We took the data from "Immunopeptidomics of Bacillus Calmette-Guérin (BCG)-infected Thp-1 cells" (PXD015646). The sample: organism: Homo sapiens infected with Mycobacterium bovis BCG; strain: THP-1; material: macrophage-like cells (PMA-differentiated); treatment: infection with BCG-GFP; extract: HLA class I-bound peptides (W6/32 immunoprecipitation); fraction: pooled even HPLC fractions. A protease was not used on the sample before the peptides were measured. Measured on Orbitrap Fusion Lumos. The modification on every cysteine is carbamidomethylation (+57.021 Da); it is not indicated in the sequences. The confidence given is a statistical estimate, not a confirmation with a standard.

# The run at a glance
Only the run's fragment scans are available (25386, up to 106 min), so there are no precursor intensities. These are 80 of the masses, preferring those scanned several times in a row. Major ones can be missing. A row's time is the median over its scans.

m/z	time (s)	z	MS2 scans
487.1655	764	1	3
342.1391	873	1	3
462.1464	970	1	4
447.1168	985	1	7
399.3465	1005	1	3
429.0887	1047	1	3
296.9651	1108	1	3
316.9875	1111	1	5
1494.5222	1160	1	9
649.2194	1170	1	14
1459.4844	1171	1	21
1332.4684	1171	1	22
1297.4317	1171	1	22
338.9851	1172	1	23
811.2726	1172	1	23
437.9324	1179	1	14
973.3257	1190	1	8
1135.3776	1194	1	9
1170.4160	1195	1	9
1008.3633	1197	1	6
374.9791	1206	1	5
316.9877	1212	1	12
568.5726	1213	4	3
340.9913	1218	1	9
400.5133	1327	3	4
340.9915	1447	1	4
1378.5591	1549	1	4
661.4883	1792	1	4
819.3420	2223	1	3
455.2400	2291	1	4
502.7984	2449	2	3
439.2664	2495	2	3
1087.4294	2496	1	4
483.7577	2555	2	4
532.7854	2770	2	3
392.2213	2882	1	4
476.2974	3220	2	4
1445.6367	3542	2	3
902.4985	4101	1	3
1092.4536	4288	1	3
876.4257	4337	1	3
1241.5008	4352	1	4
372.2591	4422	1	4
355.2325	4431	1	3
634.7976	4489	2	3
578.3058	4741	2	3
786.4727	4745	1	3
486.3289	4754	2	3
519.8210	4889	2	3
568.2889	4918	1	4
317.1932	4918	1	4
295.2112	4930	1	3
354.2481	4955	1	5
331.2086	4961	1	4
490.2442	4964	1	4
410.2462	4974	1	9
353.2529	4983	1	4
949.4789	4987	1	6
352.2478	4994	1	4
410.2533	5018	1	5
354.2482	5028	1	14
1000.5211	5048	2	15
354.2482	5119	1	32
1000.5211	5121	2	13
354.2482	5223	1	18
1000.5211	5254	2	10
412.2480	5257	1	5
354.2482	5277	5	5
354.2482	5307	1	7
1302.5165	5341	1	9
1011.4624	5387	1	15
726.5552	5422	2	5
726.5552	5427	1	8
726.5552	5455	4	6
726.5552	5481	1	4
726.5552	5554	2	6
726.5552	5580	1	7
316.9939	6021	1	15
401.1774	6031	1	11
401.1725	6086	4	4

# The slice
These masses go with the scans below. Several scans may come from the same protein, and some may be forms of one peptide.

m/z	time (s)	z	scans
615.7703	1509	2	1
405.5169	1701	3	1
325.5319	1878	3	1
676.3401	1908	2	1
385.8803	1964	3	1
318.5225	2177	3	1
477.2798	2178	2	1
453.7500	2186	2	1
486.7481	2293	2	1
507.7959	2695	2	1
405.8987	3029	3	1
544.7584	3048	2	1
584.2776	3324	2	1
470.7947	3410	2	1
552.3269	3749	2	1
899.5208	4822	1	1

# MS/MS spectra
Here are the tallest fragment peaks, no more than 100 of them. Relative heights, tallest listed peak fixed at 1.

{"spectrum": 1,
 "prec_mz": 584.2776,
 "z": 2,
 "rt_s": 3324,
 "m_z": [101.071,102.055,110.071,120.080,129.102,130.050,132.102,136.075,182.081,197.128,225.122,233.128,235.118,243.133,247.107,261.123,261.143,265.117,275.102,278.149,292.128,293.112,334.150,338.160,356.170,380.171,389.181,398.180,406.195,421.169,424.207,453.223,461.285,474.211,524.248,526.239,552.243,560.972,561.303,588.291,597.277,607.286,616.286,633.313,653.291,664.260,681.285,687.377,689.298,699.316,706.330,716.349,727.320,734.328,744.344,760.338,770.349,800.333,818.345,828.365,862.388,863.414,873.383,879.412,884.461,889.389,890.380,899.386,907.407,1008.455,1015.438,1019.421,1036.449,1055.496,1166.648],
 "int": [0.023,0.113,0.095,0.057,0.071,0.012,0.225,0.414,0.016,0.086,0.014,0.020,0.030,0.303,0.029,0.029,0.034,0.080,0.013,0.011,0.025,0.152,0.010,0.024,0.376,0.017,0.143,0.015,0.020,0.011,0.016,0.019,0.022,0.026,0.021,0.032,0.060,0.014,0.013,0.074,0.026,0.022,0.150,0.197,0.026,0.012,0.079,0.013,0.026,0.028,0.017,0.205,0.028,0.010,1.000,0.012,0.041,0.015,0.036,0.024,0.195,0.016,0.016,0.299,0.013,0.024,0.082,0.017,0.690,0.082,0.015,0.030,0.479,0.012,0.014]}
Annotated peaks: 132.102 is y1; 261.143 is y2; 424.207 is y3; 356.170 is b3; 453.223 is b4; 616.286 is b5; 744.344 is b6; 907.407 is b7; 1036.449 is b8; 243.133 is y2-H2O; 406.195 is y3-H2O; 338.160 is b3-H2O; 727.320 is b6-NH3; 889.389 is b7-H2O; 890.380 is b7-NH3; 1019.421 is b8-NH3; 588.291 is a5; 716.349 is a6; 879.412 is a7; 1008.455 is a8; 233.128 is int PY-CO; 235.118 is int HP; 261.123 is int PY; 265.117 is int YE-CO; 275.102 is int YE-H2O; 292.128 is int YQ; 293.112 is int YE; 389.181 is int PYQ; 398.180 is int HPY; 421.169 is int QYE; 526.239 is int HPYQ; 552.243 is int PYQY; 681.285 is int PYQYE; 101.071 is imm Q; 102.055 is imm E; 110.071 is imm H; 120.080 is imm F; 136.075 is imm Y
Putative peptide: FAHPYQYEL
Assignment confidence: 99%

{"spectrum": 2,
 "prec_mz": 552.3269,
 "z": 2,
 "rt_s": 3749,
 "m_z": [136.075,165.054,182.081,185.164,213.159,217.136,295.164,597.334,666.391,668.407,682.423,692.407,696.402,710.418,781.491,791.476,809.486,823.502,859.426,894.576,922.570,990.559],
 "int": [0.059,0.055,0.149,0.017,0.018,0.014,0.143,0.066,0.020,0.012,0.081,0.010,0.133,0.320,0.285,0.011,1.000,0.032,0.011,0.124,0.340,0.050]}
Annotated peaks: 182.081 is y1; 295.164 is y2; 990.559 is y8; 597.334 is b5; 710.418 is b6; 809.486 is b7; 922.570 is b8; 692.407 is b6-H2O; 791.476 is b7-H2O; 682.423 is a6; 781.491 is a7; 894.576 is a8; 185.164 is int LV-CO; 213.159 is int LV; 696.402 is int PRETLV; 136.075 is imm Y
Putative peptide: IPRETLVLY
Assignment confidence: 99%

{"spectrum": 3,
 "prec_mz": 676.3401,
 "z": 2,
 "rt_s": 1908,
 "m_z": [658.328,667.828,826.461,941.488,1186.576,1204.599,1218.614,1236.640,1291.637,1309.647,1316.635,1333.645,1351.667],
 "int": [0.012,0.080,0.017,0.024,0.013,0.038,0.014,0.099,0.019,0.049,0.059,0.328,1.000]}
Annotated peaks: 1236.640 is y10; 826.461 is b6; 941.488 is b7; 1186.576 is b10; 1218.614 is y10-H2O; 667.828 is precursor-NH3²⁺; 1351.667 is precursor
Putative peptide: DLRRERDSASF
Assignment confidence: 90%

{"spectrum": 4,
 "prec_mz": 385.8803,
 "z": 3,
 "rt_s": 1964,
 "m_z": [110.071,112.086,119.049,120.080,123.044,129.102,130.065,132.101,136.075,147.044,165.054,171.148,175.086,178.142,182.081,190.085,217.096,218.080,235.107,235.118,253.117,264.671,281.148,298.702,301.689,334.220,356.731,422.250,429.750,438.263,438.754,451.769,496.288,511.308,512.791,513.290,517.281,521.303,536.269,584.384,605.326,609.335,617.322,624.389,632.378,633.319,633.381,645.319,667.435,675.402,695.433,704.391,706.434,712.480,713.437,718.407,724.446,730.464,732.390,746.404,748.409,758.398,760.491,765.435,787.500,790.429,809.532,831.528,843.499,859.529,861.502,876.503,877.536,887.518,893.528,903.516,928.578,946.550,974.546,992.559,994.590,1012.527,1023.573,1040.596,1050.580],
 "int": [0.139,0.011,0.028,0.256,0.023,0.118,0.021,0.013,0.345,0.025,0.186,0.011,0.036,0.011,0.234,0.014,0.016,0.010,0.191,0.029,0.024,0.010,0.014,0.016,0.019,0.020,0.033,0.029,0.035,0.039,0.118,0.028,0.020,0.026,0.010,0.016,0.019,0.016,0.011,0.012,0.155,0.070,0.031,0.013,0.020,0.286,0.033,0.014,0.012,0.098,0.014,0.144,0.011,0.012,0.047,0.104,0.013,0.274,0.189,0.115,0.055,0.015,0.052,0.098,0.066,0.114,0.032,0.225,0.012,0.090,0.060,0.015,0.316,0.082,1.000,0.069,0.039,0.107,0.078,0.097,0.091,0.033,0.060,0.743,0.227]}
Annotated peaks: 182.081 is y1; 253.117 is y2; 609.335 is y5; 765.435 is y6; 893.528 is y7; 1040.596 is y8; 790.429 is b6; 903.516 is b7; 974.546 is b8; 748.409 is y6-NH3; 876.503 is y7-NH3; 438.263 is y7-H2O²⁺; 438.754 is y7-NH3²⁺; 1023.573 is y8-NH3; 235.107 is a2; 946.550 is a8; 112.086 is imm R-NH3; 120.080 is imm F; 136.075 is imm Y
Putative peptide: DFKRSRIAY
Assignment confidence: 99%

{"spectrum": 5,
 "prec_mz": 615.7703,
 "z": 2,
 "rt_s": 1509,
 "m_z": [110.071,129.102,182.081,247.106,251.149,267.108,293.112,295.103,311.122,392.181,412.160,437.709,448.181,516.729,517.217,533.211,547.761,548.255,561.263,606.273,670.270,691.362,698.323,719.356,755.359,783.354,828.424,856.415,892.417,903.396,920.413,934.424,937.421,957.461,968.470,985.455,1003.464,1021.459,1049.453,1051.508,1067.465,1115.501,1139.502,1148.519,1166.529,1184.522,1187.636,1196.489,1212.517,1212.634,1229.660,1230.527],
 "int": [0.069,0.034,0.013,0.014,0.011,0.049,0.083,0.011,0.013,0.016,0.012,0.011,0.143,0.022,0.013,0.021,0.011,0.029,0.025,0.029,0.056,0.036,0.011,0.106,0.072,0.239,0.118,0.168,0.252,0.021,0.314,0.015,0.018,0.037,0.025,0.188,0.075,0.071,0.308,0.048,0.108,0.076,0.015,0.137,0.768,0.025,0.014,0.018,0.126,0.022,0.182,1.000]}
Annotated peaks: 182.081 is y1; 311.122 is y2; 448.181 is y3; 561.263 is y4; 698.323 is y5; 968.470 is y7; 1115.501 is y8; 533.211 is b4; 267.108 is b4²⁺; 670.270 is b5; 783.354 is b6; 392.181 is b6²⁺; 920.413 is b7; 1049.453 is b8; 293.112 is y2-H2O; 1051.508 is y8-CH4SO; 606.273 is b5-CH4SO; 719.356 is b6-CH4SO; 856.415 is b7-CH4SO; 985.455 is b8-CH4SO; 755.359 is a6; 892.417 is a7; 1021.459 is a8; 1230.527 is precursor; 110.071 is imm H
Putative peptide: DM(+15.99)NRHLHEY
Assignment confidence: 99%

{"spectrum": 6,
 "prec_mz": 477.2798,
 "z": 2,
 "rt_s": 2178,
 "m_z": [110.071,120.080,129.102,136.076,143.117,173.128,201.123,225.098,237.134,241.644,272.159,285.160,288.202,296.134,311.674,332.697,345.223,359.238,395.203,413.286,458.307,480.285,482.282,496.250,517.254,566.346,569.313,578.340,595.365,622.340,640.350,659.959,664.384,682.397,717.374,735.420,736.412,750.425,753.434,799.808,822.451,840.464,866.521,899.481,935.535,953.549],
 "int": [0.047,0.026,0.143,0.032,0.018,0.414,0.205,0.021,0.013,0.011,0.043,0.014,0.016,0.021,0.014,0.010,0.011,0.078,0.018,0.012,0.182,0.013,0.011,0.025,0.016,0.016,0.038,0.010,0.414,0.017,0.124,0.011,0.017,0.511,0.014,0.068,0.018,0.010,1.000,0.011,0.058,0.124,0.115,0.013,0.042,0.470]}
Annotated peaks: 288.202 is y2; 359.238 is y3; 458.307 is y4; 595.365 is y5; 682.397 is y6; 753.434 is y7; 866.521 is y8; 201.123 is b2; 272.159 is b3; 496.250 is b5; 822.451 is b8; 578.340 is y5-NH3; 664.384 is y6-H2O; 332.697 is y6-H2O²⁺; 735.420 is y7-H2O; 736.412 is y7-NH3; 173.128 is a2; 953.549 is precursor; 225.098 is int SH; 237.134 is int HV; 296.134 is int ASH; 395.203 is int ASHV; 110.071 is imm H
Putative peptide: SLASHVARL
Assignment confidence: 99%

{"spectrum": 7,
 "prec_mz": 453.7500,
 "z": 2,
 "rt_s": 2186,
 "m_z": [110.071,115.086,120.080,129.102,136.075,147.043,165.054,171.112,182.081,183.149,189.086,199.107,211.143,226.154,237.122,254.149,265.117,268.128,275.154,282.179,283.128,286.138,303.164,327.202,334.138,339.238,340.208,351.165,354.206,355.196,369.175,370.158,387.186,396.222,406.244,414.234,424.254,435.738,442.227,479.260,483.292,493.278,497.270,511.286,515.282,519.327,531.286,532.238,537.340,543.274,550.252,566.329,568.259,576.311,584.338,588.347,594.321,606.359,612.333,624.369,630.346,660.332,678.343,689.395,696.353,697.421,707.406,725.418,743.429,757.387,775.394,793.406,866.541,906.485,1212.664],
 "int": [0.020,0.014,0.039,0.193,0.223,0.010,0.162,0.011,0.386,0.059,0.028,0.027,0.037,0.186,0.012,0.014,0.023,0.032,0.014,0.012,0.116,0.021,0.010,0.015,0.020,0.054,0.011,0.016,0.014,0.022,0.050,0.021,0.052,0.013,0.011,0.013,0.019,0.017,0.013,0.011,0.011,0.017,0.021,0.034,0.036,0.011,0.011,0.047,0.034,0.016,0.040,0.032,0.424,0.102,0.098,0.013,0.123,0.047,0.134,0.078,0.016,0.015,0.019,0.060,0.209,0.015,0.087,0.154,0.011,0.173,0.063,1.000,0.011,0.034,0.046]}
Annotated peaks: 182.081 is y1; 283.128 is y2; 370.158 is y3; 568.259 is y5; 696.353 is y6; 793.406 is y7; 211.143 is b2; 339.238 is b3; 537.340 is b5; 624.369 is b6; 725.418 is b7; 265.117 is y2-H2O; 550.252 is y5-H2O; 678.343 is y6-H2O; 775.394 is y7-H2O; 519.327 is b5-H2O; 606.359 is b6-H2O; 707.406 is b7-H2O; 354.206 is b7-H2O²⁺; 183.149 is a2; 697.421 is a7; 906.485 is precursor; 171.112 is int PT-CO; 189.086 is int TS; 199.107 is int PT; 226.154 is int PK; 268.128 is int PTS-H2O; 286.138 is int PTS; 327.202 is int KPT; 387.186 is int PTST; 414.234 is int KPTS; 424.254 is int PKPT; 511.286 is int PKPTS; 612.333 is int PKPTST; 136.075 is imm Y
Putative peptide: LPKPTSTY
Assignment confidence: 99%

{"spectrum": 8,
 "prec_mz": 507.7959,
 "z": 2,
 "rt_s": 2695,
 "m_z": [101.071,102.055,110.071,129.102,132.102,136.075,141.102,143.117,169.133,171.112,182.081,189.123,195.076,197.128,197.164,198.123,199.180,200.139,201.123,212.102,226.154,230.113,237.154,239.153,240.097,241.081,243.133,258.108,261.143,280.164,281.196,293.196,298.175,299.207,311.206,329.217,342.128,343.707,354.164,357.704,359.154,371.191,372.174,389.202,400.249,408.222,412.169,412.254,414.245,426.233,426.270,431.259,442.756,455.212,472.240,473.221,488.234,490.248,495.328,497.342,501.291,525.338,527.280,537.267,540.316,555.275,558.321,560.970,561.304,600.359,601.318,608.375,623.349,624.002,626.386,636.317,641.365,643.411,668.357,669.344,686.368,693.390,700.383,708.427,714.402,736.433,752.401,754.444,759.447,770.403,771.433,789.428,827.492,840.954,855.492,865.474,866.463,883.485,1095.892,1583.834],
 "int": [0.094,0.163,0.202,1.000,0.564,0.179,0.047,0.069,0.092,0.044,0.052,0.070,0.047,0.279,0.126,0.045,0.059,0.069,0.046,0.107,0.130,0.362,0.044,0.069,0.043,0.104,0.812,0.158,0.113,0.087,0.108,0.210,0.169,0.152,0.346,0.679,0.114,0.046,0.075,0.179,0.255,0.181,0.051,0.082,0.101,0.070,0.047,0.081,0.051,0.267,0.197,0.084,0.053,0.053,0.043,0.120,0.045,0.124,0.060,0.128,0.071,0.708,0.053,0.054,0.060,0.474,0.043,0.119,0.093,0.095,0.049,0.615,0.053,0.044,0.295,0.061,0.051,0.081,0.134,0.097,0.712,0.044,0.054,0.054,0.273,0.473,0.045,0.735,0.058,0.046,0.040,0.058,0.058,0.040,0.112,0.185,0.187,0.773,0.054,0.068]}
Annotated peaks: 132.102 is y1; 261.143 is y2; 389.202 is y3; 490.248 is y4; 686.368 is y6; 329.217 is b3; 426.270 is b4; 525.338 is b5; 626.386 is b6; 754.444 is b7; 883.485 is b8; 243.133 is y2-H2O; 371.191 is y3-H2O; 372.174 is y3-NH3; 472.240 is y4-H2O; 473.221 is y4-NH3; 668.357 is y6-H2O; 669.344 is y6-NH3; 198.123 is b2-H2O; 311.206 is b3-H2O; 608.375 is b6-H2O; 736.433 is b7-H2O; 865.474 is b8-H2O; 866.463 is b8-NH3; 497.342 is a5; 855.492 is a8; 169.133 is int PV-CO; 197.128 is int PV; 201.123 is int SI; 212.102 is int TQ-H2O; 230.113 is int TQ; 240.097 is int QE-H2O; 258.108 is int QE; 280.164 is int SIP-H2O; 298.175 is int SIP; 359.154 is int TQE; 426.233 is int PVTQ; 555.275 is int PVTQE; 101.071 is imm Q; 102.055 is imm E
Putative peptide: KSIPVTQEL
Assignment confidence: 99%

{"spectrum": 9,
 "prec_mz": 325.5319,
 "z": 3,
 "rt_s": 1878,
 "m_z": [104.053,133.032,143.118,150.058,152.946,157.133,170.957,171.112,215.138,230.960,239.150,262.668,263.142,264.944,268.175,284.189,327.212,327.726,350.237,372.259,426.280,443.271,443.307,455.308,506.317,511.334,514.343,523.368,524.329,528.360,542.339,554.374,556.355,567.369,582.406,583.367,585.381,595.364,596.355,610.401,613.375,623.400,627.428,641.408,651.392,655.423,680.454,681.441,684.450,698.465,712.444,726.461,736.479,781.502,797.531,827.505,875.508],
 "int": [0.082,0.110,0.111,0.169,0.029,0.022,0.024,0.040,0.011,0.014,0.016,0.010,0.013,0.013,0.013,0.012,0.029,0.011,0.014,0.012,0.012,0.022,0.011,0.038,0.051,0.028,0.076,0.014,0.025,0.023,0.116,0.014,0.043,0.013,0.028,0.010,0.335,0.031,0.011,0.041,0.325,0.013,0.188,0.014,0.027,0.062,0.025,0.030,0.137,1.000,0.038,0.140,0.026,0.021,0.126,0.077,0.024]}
Annotated peaks: 150.058 is y1; 263.142 is y2; 875.508 is y8; 171.112 is b2; 426.280 is b4; 554.374 is b5; 641.408 is b6; 712.444 is b7; 623.400 is b6-H2O; 143.118 is a2; 684.450 is a7; 104.053 is imm M
Putative peptide: VAVRKSAIM
Assignment confidence: 65%
Runners-up: AVRKSAIMV [25%]
Another sequence also explains some of the peaks.

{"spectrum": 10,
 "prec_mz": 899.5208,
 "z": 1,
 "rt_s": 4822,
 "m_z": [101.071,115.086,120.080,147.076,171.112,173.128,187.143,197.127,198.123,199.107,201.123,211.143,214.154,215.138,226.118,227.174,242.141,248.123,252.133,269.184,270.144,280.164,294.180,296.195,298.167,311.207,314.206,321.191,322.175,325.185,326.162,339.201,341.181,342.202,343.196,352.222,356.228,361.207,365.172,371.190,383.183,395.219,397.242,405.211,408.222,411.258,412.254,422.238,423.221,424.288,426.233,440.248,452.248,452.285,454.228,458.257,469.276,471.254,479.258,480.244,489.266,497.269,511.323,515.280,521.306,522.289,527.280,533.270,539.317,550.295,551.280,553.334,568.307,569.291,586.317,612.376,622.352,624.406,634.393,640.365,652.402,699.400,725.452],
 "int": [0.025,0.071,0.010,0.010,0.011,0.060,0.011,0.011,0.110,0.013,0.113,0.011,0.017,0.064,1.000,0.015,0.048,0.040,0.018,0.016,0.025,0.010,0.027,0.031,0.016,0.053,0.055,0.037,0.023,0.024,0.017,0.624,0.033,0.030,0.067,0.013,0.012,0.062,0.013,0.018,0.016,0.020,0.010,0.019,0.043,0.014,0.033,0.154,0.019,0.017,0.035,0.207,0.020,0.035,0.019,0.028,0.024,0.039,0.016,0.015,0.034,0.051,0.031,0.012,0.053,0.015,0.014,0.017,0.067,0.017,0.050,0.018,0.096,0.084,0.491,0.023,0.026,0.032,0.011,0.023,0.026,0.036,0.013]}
Annotated peaks: 147.076 is y2; 248.123 is y3; 361.207 is y4; 489.266 is y5; 586.317 is y6; 699.400 is y7; 201.123 is b2; 314.206 is b3; 411.258 is b4; 539.317 is b5; 652.402 is b6; 343.196 is y4-H2O; 471.254 is y5-H2O; 568.307 is y6-H2O; 569.291 is y6-NH3; 521.306 is b5-H2O; 522.289 is b5-NH3; 634.393 is b6-H2O; 173.128 is a2; 511.323 is a5; 624.406 is a6; 339.201 is int LPQ; 440.248 is int PQLT; 452.285 is int LLPQ; 497.269 is int PQLTG; 101.071 is imm Q
Putative peptide: SLLPQLTGA
Assignment confidence: 99%

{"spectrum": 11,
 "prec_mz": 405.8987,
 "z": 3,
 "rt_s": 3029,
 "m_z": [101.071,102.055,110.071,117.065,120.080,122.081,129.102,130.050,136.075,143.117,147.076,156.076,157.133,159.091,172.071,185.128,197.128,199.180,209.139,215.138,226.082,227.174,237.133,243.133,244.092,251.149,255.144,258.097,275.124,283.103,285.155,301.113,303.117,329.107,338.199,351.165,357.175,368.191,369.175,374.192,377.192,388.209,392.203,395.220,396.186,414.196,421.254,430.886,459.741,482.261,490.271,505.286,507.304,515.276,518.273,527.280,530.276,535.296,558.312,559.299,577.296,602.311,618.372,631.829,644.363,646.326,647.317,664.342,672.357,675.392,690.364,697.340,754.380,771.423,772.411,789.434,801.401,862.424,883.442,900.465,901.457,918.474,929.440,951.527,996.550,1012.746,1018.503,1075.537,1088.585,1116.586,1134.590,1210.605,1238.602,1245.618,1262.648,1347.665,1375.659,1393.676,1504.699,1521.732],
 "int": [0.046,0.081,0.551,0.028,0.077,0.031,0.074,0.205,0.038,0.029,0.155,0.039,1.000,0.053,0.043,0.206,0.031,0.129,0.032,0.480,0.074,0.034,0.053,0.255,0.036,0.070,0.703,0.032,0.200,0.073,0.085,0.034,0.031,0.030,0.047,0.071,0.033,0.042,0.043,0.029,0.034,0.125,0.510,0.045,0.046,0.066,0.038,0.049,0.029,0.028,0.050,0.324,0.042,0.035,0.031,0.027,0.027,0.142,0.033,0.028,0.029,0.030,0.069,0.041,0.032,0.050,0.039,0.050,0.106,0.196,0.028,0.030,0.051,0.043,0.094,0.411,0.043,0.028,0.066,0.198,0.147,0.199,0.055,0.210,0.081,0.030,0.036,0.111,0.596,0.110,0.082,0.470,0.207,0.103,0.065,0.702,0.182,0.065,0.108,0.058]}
Annotated peaks: 255.144 is y2; 392.203 is y3; 505.286 is y4; 618.372 is y5; 675.392 is y6; 338.199 is y6²⁺; 789.434 is y7; 395.220 is y7²⁺; 918.474 is y8; 459.741 is y8²⁺; 185.128 is b2; 237.133 is y2-H2O; 374.192 is y3-H2O; 772.411 is y7-NH3; 900.465 is y8-H2O; 901.457 is y8-NH3; 157.133 is a2; 283.103 is int ENG-H2O; 285.155 is int NGI; 301.113 is int ENG; 357.175 is int LEN; 388.209 is int IHH; 414.196 is int LENG; 421.254 is int GIIH; 102.055 is imm E; 110.071 is imm H
Putative peptide: ALLENGIIHHV
Assignment confidence: 99%

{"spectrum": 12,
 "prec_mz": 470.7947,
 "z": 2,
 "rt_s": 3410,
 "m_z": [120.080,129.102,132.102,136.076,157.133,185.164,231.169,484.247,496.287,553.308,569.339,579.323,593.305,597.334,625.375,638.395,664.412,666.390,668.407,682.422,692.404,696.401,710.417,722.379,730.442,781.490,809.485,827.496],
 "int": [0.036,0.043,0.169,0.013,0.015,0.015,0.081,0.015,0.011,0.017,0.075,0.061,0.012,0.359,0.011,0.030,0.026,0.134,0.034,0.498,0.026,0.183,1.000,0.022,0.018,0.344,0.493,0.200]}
Against scan 2, the neutral mass is about 163.06 Da lighter. The peaks in common include that scan's b5, b6 and b7. Moved by the same mass: that scan's y2 to 132.102 (y1 here), y8 to 827.496 (y7 here).
Annotated peaks: 132.102 is y1; 231.169 is y2; 730.442 is y6; 827.496 is y7; 496.287 is b4; 597.334 is b5; 710.417 is b6; 809.485 is b7; 579.323 is b5-H2O; 692.404 is b6-H2O; 569.339 is a5; 682.422 is a6; 781.490 is a7; 484.247 is int PRET; 696.401 is int PRETLV
Putative peptide: IPRETLVL
Assignment confidence: 95%

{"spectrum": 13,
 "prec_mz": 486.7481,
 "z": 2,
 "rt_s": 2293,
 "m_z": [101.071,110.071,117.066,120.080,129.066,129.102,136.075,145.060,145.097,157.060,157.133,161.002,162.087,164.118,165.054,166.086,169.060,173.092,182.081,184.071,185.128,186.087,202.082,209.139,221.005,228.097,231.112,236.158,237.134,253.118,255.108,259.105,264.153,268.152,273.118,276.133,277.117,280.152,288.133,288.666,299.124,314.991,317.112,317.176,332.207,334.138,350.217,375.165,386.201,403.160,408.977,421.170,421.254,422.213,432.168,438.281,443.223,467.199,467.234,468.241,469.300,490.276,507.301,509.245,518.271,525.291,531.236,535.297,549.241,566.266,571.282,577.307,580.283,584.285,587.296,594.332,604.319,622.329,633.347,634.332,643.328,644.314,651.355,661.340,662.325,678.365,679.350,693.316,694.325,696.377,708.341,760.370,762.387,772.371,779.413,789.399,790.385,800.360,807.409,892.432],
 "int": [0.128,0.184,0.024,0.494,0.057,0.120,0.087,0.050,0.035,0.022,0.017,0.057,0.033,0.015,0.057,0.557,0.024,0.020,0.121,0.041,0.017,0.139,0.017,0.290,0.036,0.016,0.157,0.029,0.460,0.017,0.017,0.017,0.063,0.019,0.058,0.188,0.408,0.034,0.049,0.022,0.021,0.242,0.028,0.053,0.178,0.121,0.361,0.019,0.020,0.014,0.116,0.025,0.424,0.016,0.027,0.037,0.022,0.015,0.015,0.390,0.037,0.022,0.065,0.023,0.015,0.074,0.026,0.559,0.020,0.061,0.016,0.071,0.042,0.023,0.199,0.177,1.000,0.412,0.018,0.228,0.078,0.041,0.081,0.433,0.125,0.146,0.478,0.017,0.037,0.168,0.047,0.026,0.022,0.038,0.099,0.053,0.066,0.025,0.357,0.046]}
Annotated peaks: 166.086 is y1; 237.134 is b2; 350.217 is b3; 421.254 is b4; 535.297 is b5; 268.152 is b5²⁺; 622.329 is b6; 679.350 is b7; 807.409 is b8; 276.133 is y2-H2O; 277.117 is y2-NH3; 334.138 is y3-NH3; 421.170 is y4-NH3; 332.207 is b3-H2O; 518.271 is b5-NH3; 604.319 is b6-H2O; 661.340 is b7-H2O; 662.325 is b7-NH3; 789.399 is b8-H2O; 790.385 is b8-NH3; 209.139 is a2; 507.301 is a5; 594.332 is a6; 651.355 is a7; 779.413 is a8; 117.066 is int SG-CO; 145.060 is int SG; 157.133 is int IA-CO; 184.071 is int NS-H2O; 185.128 is int IA; 186.087 is int AN; 202.082 is int NS; 255.108 is int ANS-H2O; 273.118 is int ANS; 386.201 is int IANS; 101.071 is imm Q; 110.071 is imm H; 120.080 is imm F
Putative peptide: HVIANSGQF
Assignment confidence: 95%

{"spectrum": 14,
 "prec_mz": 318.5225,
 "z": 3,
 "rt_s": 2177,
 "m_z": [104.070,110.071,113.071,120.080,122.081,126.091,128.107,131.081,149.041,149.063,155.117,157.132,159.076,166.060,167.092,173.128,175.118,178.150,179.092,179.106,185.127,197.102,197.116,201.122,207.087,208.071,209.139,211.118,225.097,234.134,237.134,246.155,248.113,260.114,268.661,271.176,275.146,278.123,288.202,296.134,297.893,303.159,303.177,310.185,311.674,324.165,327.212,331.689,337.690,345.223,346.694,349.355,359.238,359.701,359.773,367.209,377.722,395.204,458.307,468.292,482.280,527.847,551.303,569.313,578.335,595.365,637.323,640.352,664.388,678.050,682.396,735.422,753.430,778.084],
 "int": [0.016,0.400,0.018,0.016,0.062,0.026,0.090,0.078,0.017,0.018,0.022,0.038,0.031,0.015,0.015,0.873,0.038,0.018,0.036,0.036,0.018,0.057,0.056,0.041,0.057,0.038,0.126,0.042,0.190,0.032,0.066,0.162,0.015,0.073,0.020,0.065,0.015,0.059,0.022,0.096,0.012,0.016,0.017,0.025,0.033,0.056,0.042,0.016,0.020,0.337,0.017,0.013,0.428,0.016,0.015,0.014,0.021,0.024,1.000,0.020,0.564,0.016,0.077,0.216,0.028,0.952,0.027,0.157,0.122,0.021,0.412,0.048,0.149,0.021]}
Same neutral mass as scan 6, at another charge and at about the same time. Recurring here: that scan's b2, y2, y3, y4, y5, y6 and y7.
Annotated peaks: 288.202 is y2; 359.238 is y3; 458.307 is y4; 595.365 is y5; 682.396 is y6; 753.430 is y7; 201.122 is b2; 271.176 is y2-NH3; 578.335 is y5-NH3; 664.388 is y6-H2O; 735.422 is y7-H2O; 173.128 is a2; 131.081 is int AS-CO; 157.132 is int LA-CO; 159.076 is int AS; 185.127 is int LA; 197.102 is int SH-CO; 207.087 is int SH-H2O; 209.139 is int HV-CO; 225.097 is int SH; 237.134 is int HV; 278.123 is int ASH-H2O; 296.134 is int ASH; 324.165 is int SHV; 327.212 is int VAR; 395.204 is int ASHV; 110.071 is imm H
Putative peptide: SLASHVARL
Assignment confidence: 99%

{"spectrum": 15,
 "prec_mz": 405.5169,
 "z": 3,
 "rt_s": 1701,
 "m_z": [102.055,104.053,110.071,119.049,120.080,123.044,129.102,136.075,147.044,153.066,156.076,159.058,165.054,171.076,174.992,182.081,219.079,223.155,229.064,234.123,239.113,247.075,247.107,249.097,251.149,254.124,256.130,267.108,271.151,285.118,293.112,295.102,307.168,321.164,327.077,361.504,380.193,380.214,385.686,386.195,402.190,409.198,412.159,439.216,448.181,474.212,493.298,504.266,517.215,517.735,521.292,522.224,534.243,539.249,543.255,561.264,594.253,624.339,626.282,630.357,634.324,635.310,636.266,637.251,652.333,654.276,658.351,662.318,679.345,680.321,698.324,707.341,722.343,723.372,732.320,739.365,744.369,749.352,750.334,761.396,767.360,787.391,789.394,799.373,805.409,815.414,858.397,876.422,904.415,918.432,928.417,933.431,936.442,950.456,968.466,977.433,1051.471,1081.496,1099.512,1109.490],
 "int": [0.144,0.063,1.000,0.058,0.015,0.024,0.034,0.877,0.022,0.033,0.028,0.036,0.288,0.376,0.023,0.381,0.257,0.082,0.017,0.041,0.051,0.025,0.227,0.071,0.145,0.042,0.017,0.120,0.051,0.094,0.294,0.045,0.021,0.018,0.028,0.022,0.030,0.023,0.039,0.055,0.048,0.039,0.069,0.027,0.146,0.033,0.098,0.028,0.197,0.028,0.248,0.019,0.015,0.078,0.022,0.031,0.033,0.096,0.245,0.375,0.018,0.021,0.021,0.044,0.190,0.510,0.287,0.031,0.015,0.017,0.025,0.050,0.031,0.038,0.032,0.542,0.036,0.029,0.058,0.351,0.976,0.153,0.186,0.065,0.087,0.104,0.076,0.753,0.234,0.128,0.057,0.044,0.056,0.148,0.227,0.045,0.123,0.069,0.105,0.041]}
Compared with scan 5, this peptide measures about 16.00 Da lighter. The peaks in common include that scan's y1, y3, y4, y5 and y7. Moved by the same mass: scan 5's b4 to 517.215, b5 to 654.276, b6 to 767.360, b7 to 904.415, y8 to 1099.512.
Annotated peaks: 182.081 is y1; 448.181 is y3; 561.264 is y4; 698.324 is y5; 968.466 is y7; 1099.512 is y8; 247.075 is b2; 517.215 is b4; 654.276 is b5; 767.360 is b6; 904.415 is b7; 293.112 is y2-H2O; 543.255 is y4-H2O; 680.321 is y5-H2O; 950.456 is y7-H2O; 1081.496 is y8-H2O; 229.064 is b2-H2O; 636.266 is b5-H2O; 637.251 is b5-NH3; 749.352 is b6-H2O; 750.334 is b6-NH3; 219.079 is a2; 626.282 is a5; 739.365 is a6; 876.422 is a7; 223.155 is int HL-CO; 239.113 is int HE-CO; 249.097 is int HE-H2O; 251.149 is int HL; 267.108 is int HE; 271.151 is int NR; 380.193 is int LHE; 402.190 is int MNR; 521.292 is int NRHL; 539.249 is int MNRH; 102.055 is imm E; 104.053 is imm M; 110.071 is imm H; 136.075 is imm Y
Putative peptide: DMNRHLHEY
Assignment confidence: 99%

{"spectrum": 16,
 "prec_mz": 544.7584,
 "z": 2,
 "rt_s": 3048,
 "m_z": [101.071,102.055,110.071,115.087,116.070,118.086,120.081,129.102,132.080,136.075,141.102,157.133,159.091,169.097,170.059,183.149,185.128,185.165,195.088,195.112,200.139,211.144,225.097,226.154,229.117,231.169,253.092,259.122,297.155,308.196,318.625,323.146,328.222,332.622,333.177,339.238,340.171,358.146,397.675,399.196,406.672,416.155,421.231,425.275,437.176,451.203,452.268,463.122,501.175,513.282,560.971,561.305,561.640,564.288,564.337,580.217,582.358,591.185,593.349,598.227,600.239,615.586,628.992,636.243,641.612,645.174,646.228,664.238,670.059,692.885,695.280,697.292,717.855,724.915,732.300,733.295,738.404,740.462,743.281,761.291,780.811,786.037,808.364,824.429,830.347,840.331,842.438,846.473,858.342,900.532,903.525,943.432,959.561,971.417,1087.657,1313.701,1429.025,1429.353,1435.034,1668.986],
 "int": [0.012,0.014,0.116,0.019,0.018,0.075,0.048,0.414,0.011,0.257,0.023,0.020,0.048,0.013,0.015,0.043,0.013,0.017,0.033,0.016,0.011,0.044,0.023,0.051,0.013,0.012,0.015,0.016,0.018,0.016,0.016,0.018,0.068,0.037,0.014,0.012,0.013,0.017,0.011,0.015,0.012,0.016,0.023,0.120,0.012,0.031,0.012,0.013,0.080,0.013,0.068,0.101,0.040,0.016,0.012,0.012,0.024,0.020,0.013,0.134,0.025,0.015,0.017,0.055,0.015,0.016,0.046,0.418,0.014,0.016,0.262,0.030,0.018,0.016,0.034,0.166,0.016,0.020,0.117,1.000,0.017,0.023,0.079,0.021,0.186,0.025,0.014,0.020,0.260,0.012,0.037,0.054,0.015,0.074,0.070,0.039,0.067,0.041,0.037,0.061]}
Annotated peaks: 118.086 is y1; 231.169 is y2; 328.222 is y3; 425.275 is y4; 501.175 is b4; 664.238 is b5; 332.622 is b5²⁺; 761.291 is b6; 858.342 is b7; 971.417 is b8; 437.176 is b4-CH4SO; 600.239 is b5-CH4SO; 646.228 is b5-H2O; 697.292 is b6-CH4SO; 743.281 is b6-H2O; 840.331 is b7-H2O; 636.243 is a5; 733.295 is a6; 830.347 is a7; 943.432 is a8; 183.149 is int PL-CO; 195.112 is int PP; 211.144 is int PL; 225.097 is int HD-CO; 253.092 is int HD; 308.196 is int PPL; 416.155 is int HDY; 110.071 is imm H; 136.075 is imm Y
Putative peptide: TM(+15.99)HDYPPLV
Assignment confidence: 99%

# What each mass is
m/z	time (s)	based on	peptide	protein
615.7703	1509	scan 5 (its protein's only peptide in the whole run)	DM(+15.99)NRHLHEY	IFFO1 (or a close relative) (rests on one peptide)
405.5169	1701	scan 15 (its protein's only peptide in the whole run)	DMNRHLHEY	IFFO1 (or a close relative) (rests on one peptide)
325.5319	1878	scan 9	VAVRKSAIM (uncertain)	ACOX1, if the peptide is right
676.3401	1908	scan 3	DLRRERDSASF	ACOX1
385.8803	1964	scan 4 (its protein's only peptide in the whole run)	DFKRSRIAY	VTI1A (rests on one peptide)
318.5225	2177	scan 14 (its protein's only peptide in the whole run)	SLASHVARL	PLEKHG2 (rests on one peptide)
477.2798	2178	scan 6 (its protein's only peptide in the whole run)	SLASHVARL	PLEKHG2 (rests on one peptide)
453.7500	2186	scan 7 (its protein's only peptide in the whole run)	LPKPTSTY	VIPAS39 (rests on one peptide)
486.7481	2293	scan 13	HVIANSGQF	NCKAP1L
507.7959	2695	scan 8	KSIPVTQEL	ITPR1
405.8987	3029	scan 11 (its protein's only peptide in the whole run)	ALLENGIIHHV	PREX1 (or a close relative) (rests on one peptide)
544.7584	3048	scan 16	TM(+15.99)HDYPPLV	ITPR1
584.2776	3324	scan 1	FAHPYQYEL	EXOSC10
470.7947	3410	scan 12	IPRETLVL	CYP20A1
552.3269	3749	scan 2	IPRETLVLY	CYP20A1
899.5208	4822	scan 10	SLLPQLTGA	NCKAP1L

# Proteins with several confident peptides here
- Scans 2 and 12: 2 peptides of Cytochrome P450 20A1 (CYP20A1, Q6UW02, Homo sapiens). These scans cover residues 358-366 of its 462 residues.
- Scans 8 and 16: 2 peptides of Inositol 1,4,5-trisphosphate-gated calcium channel ITPR1 (ITPR1, Q14643, Homo sapiens). These scans cover residues 643-651 and 1078-1086 of its 2758 residues.
- Scans 10 and 13: 2 peptides of Nck-associated protein 1-like (NCKAP1L, P55160, Homo sapiens). These scans cover residues 328-336 and 893-901 of its 1127 residues.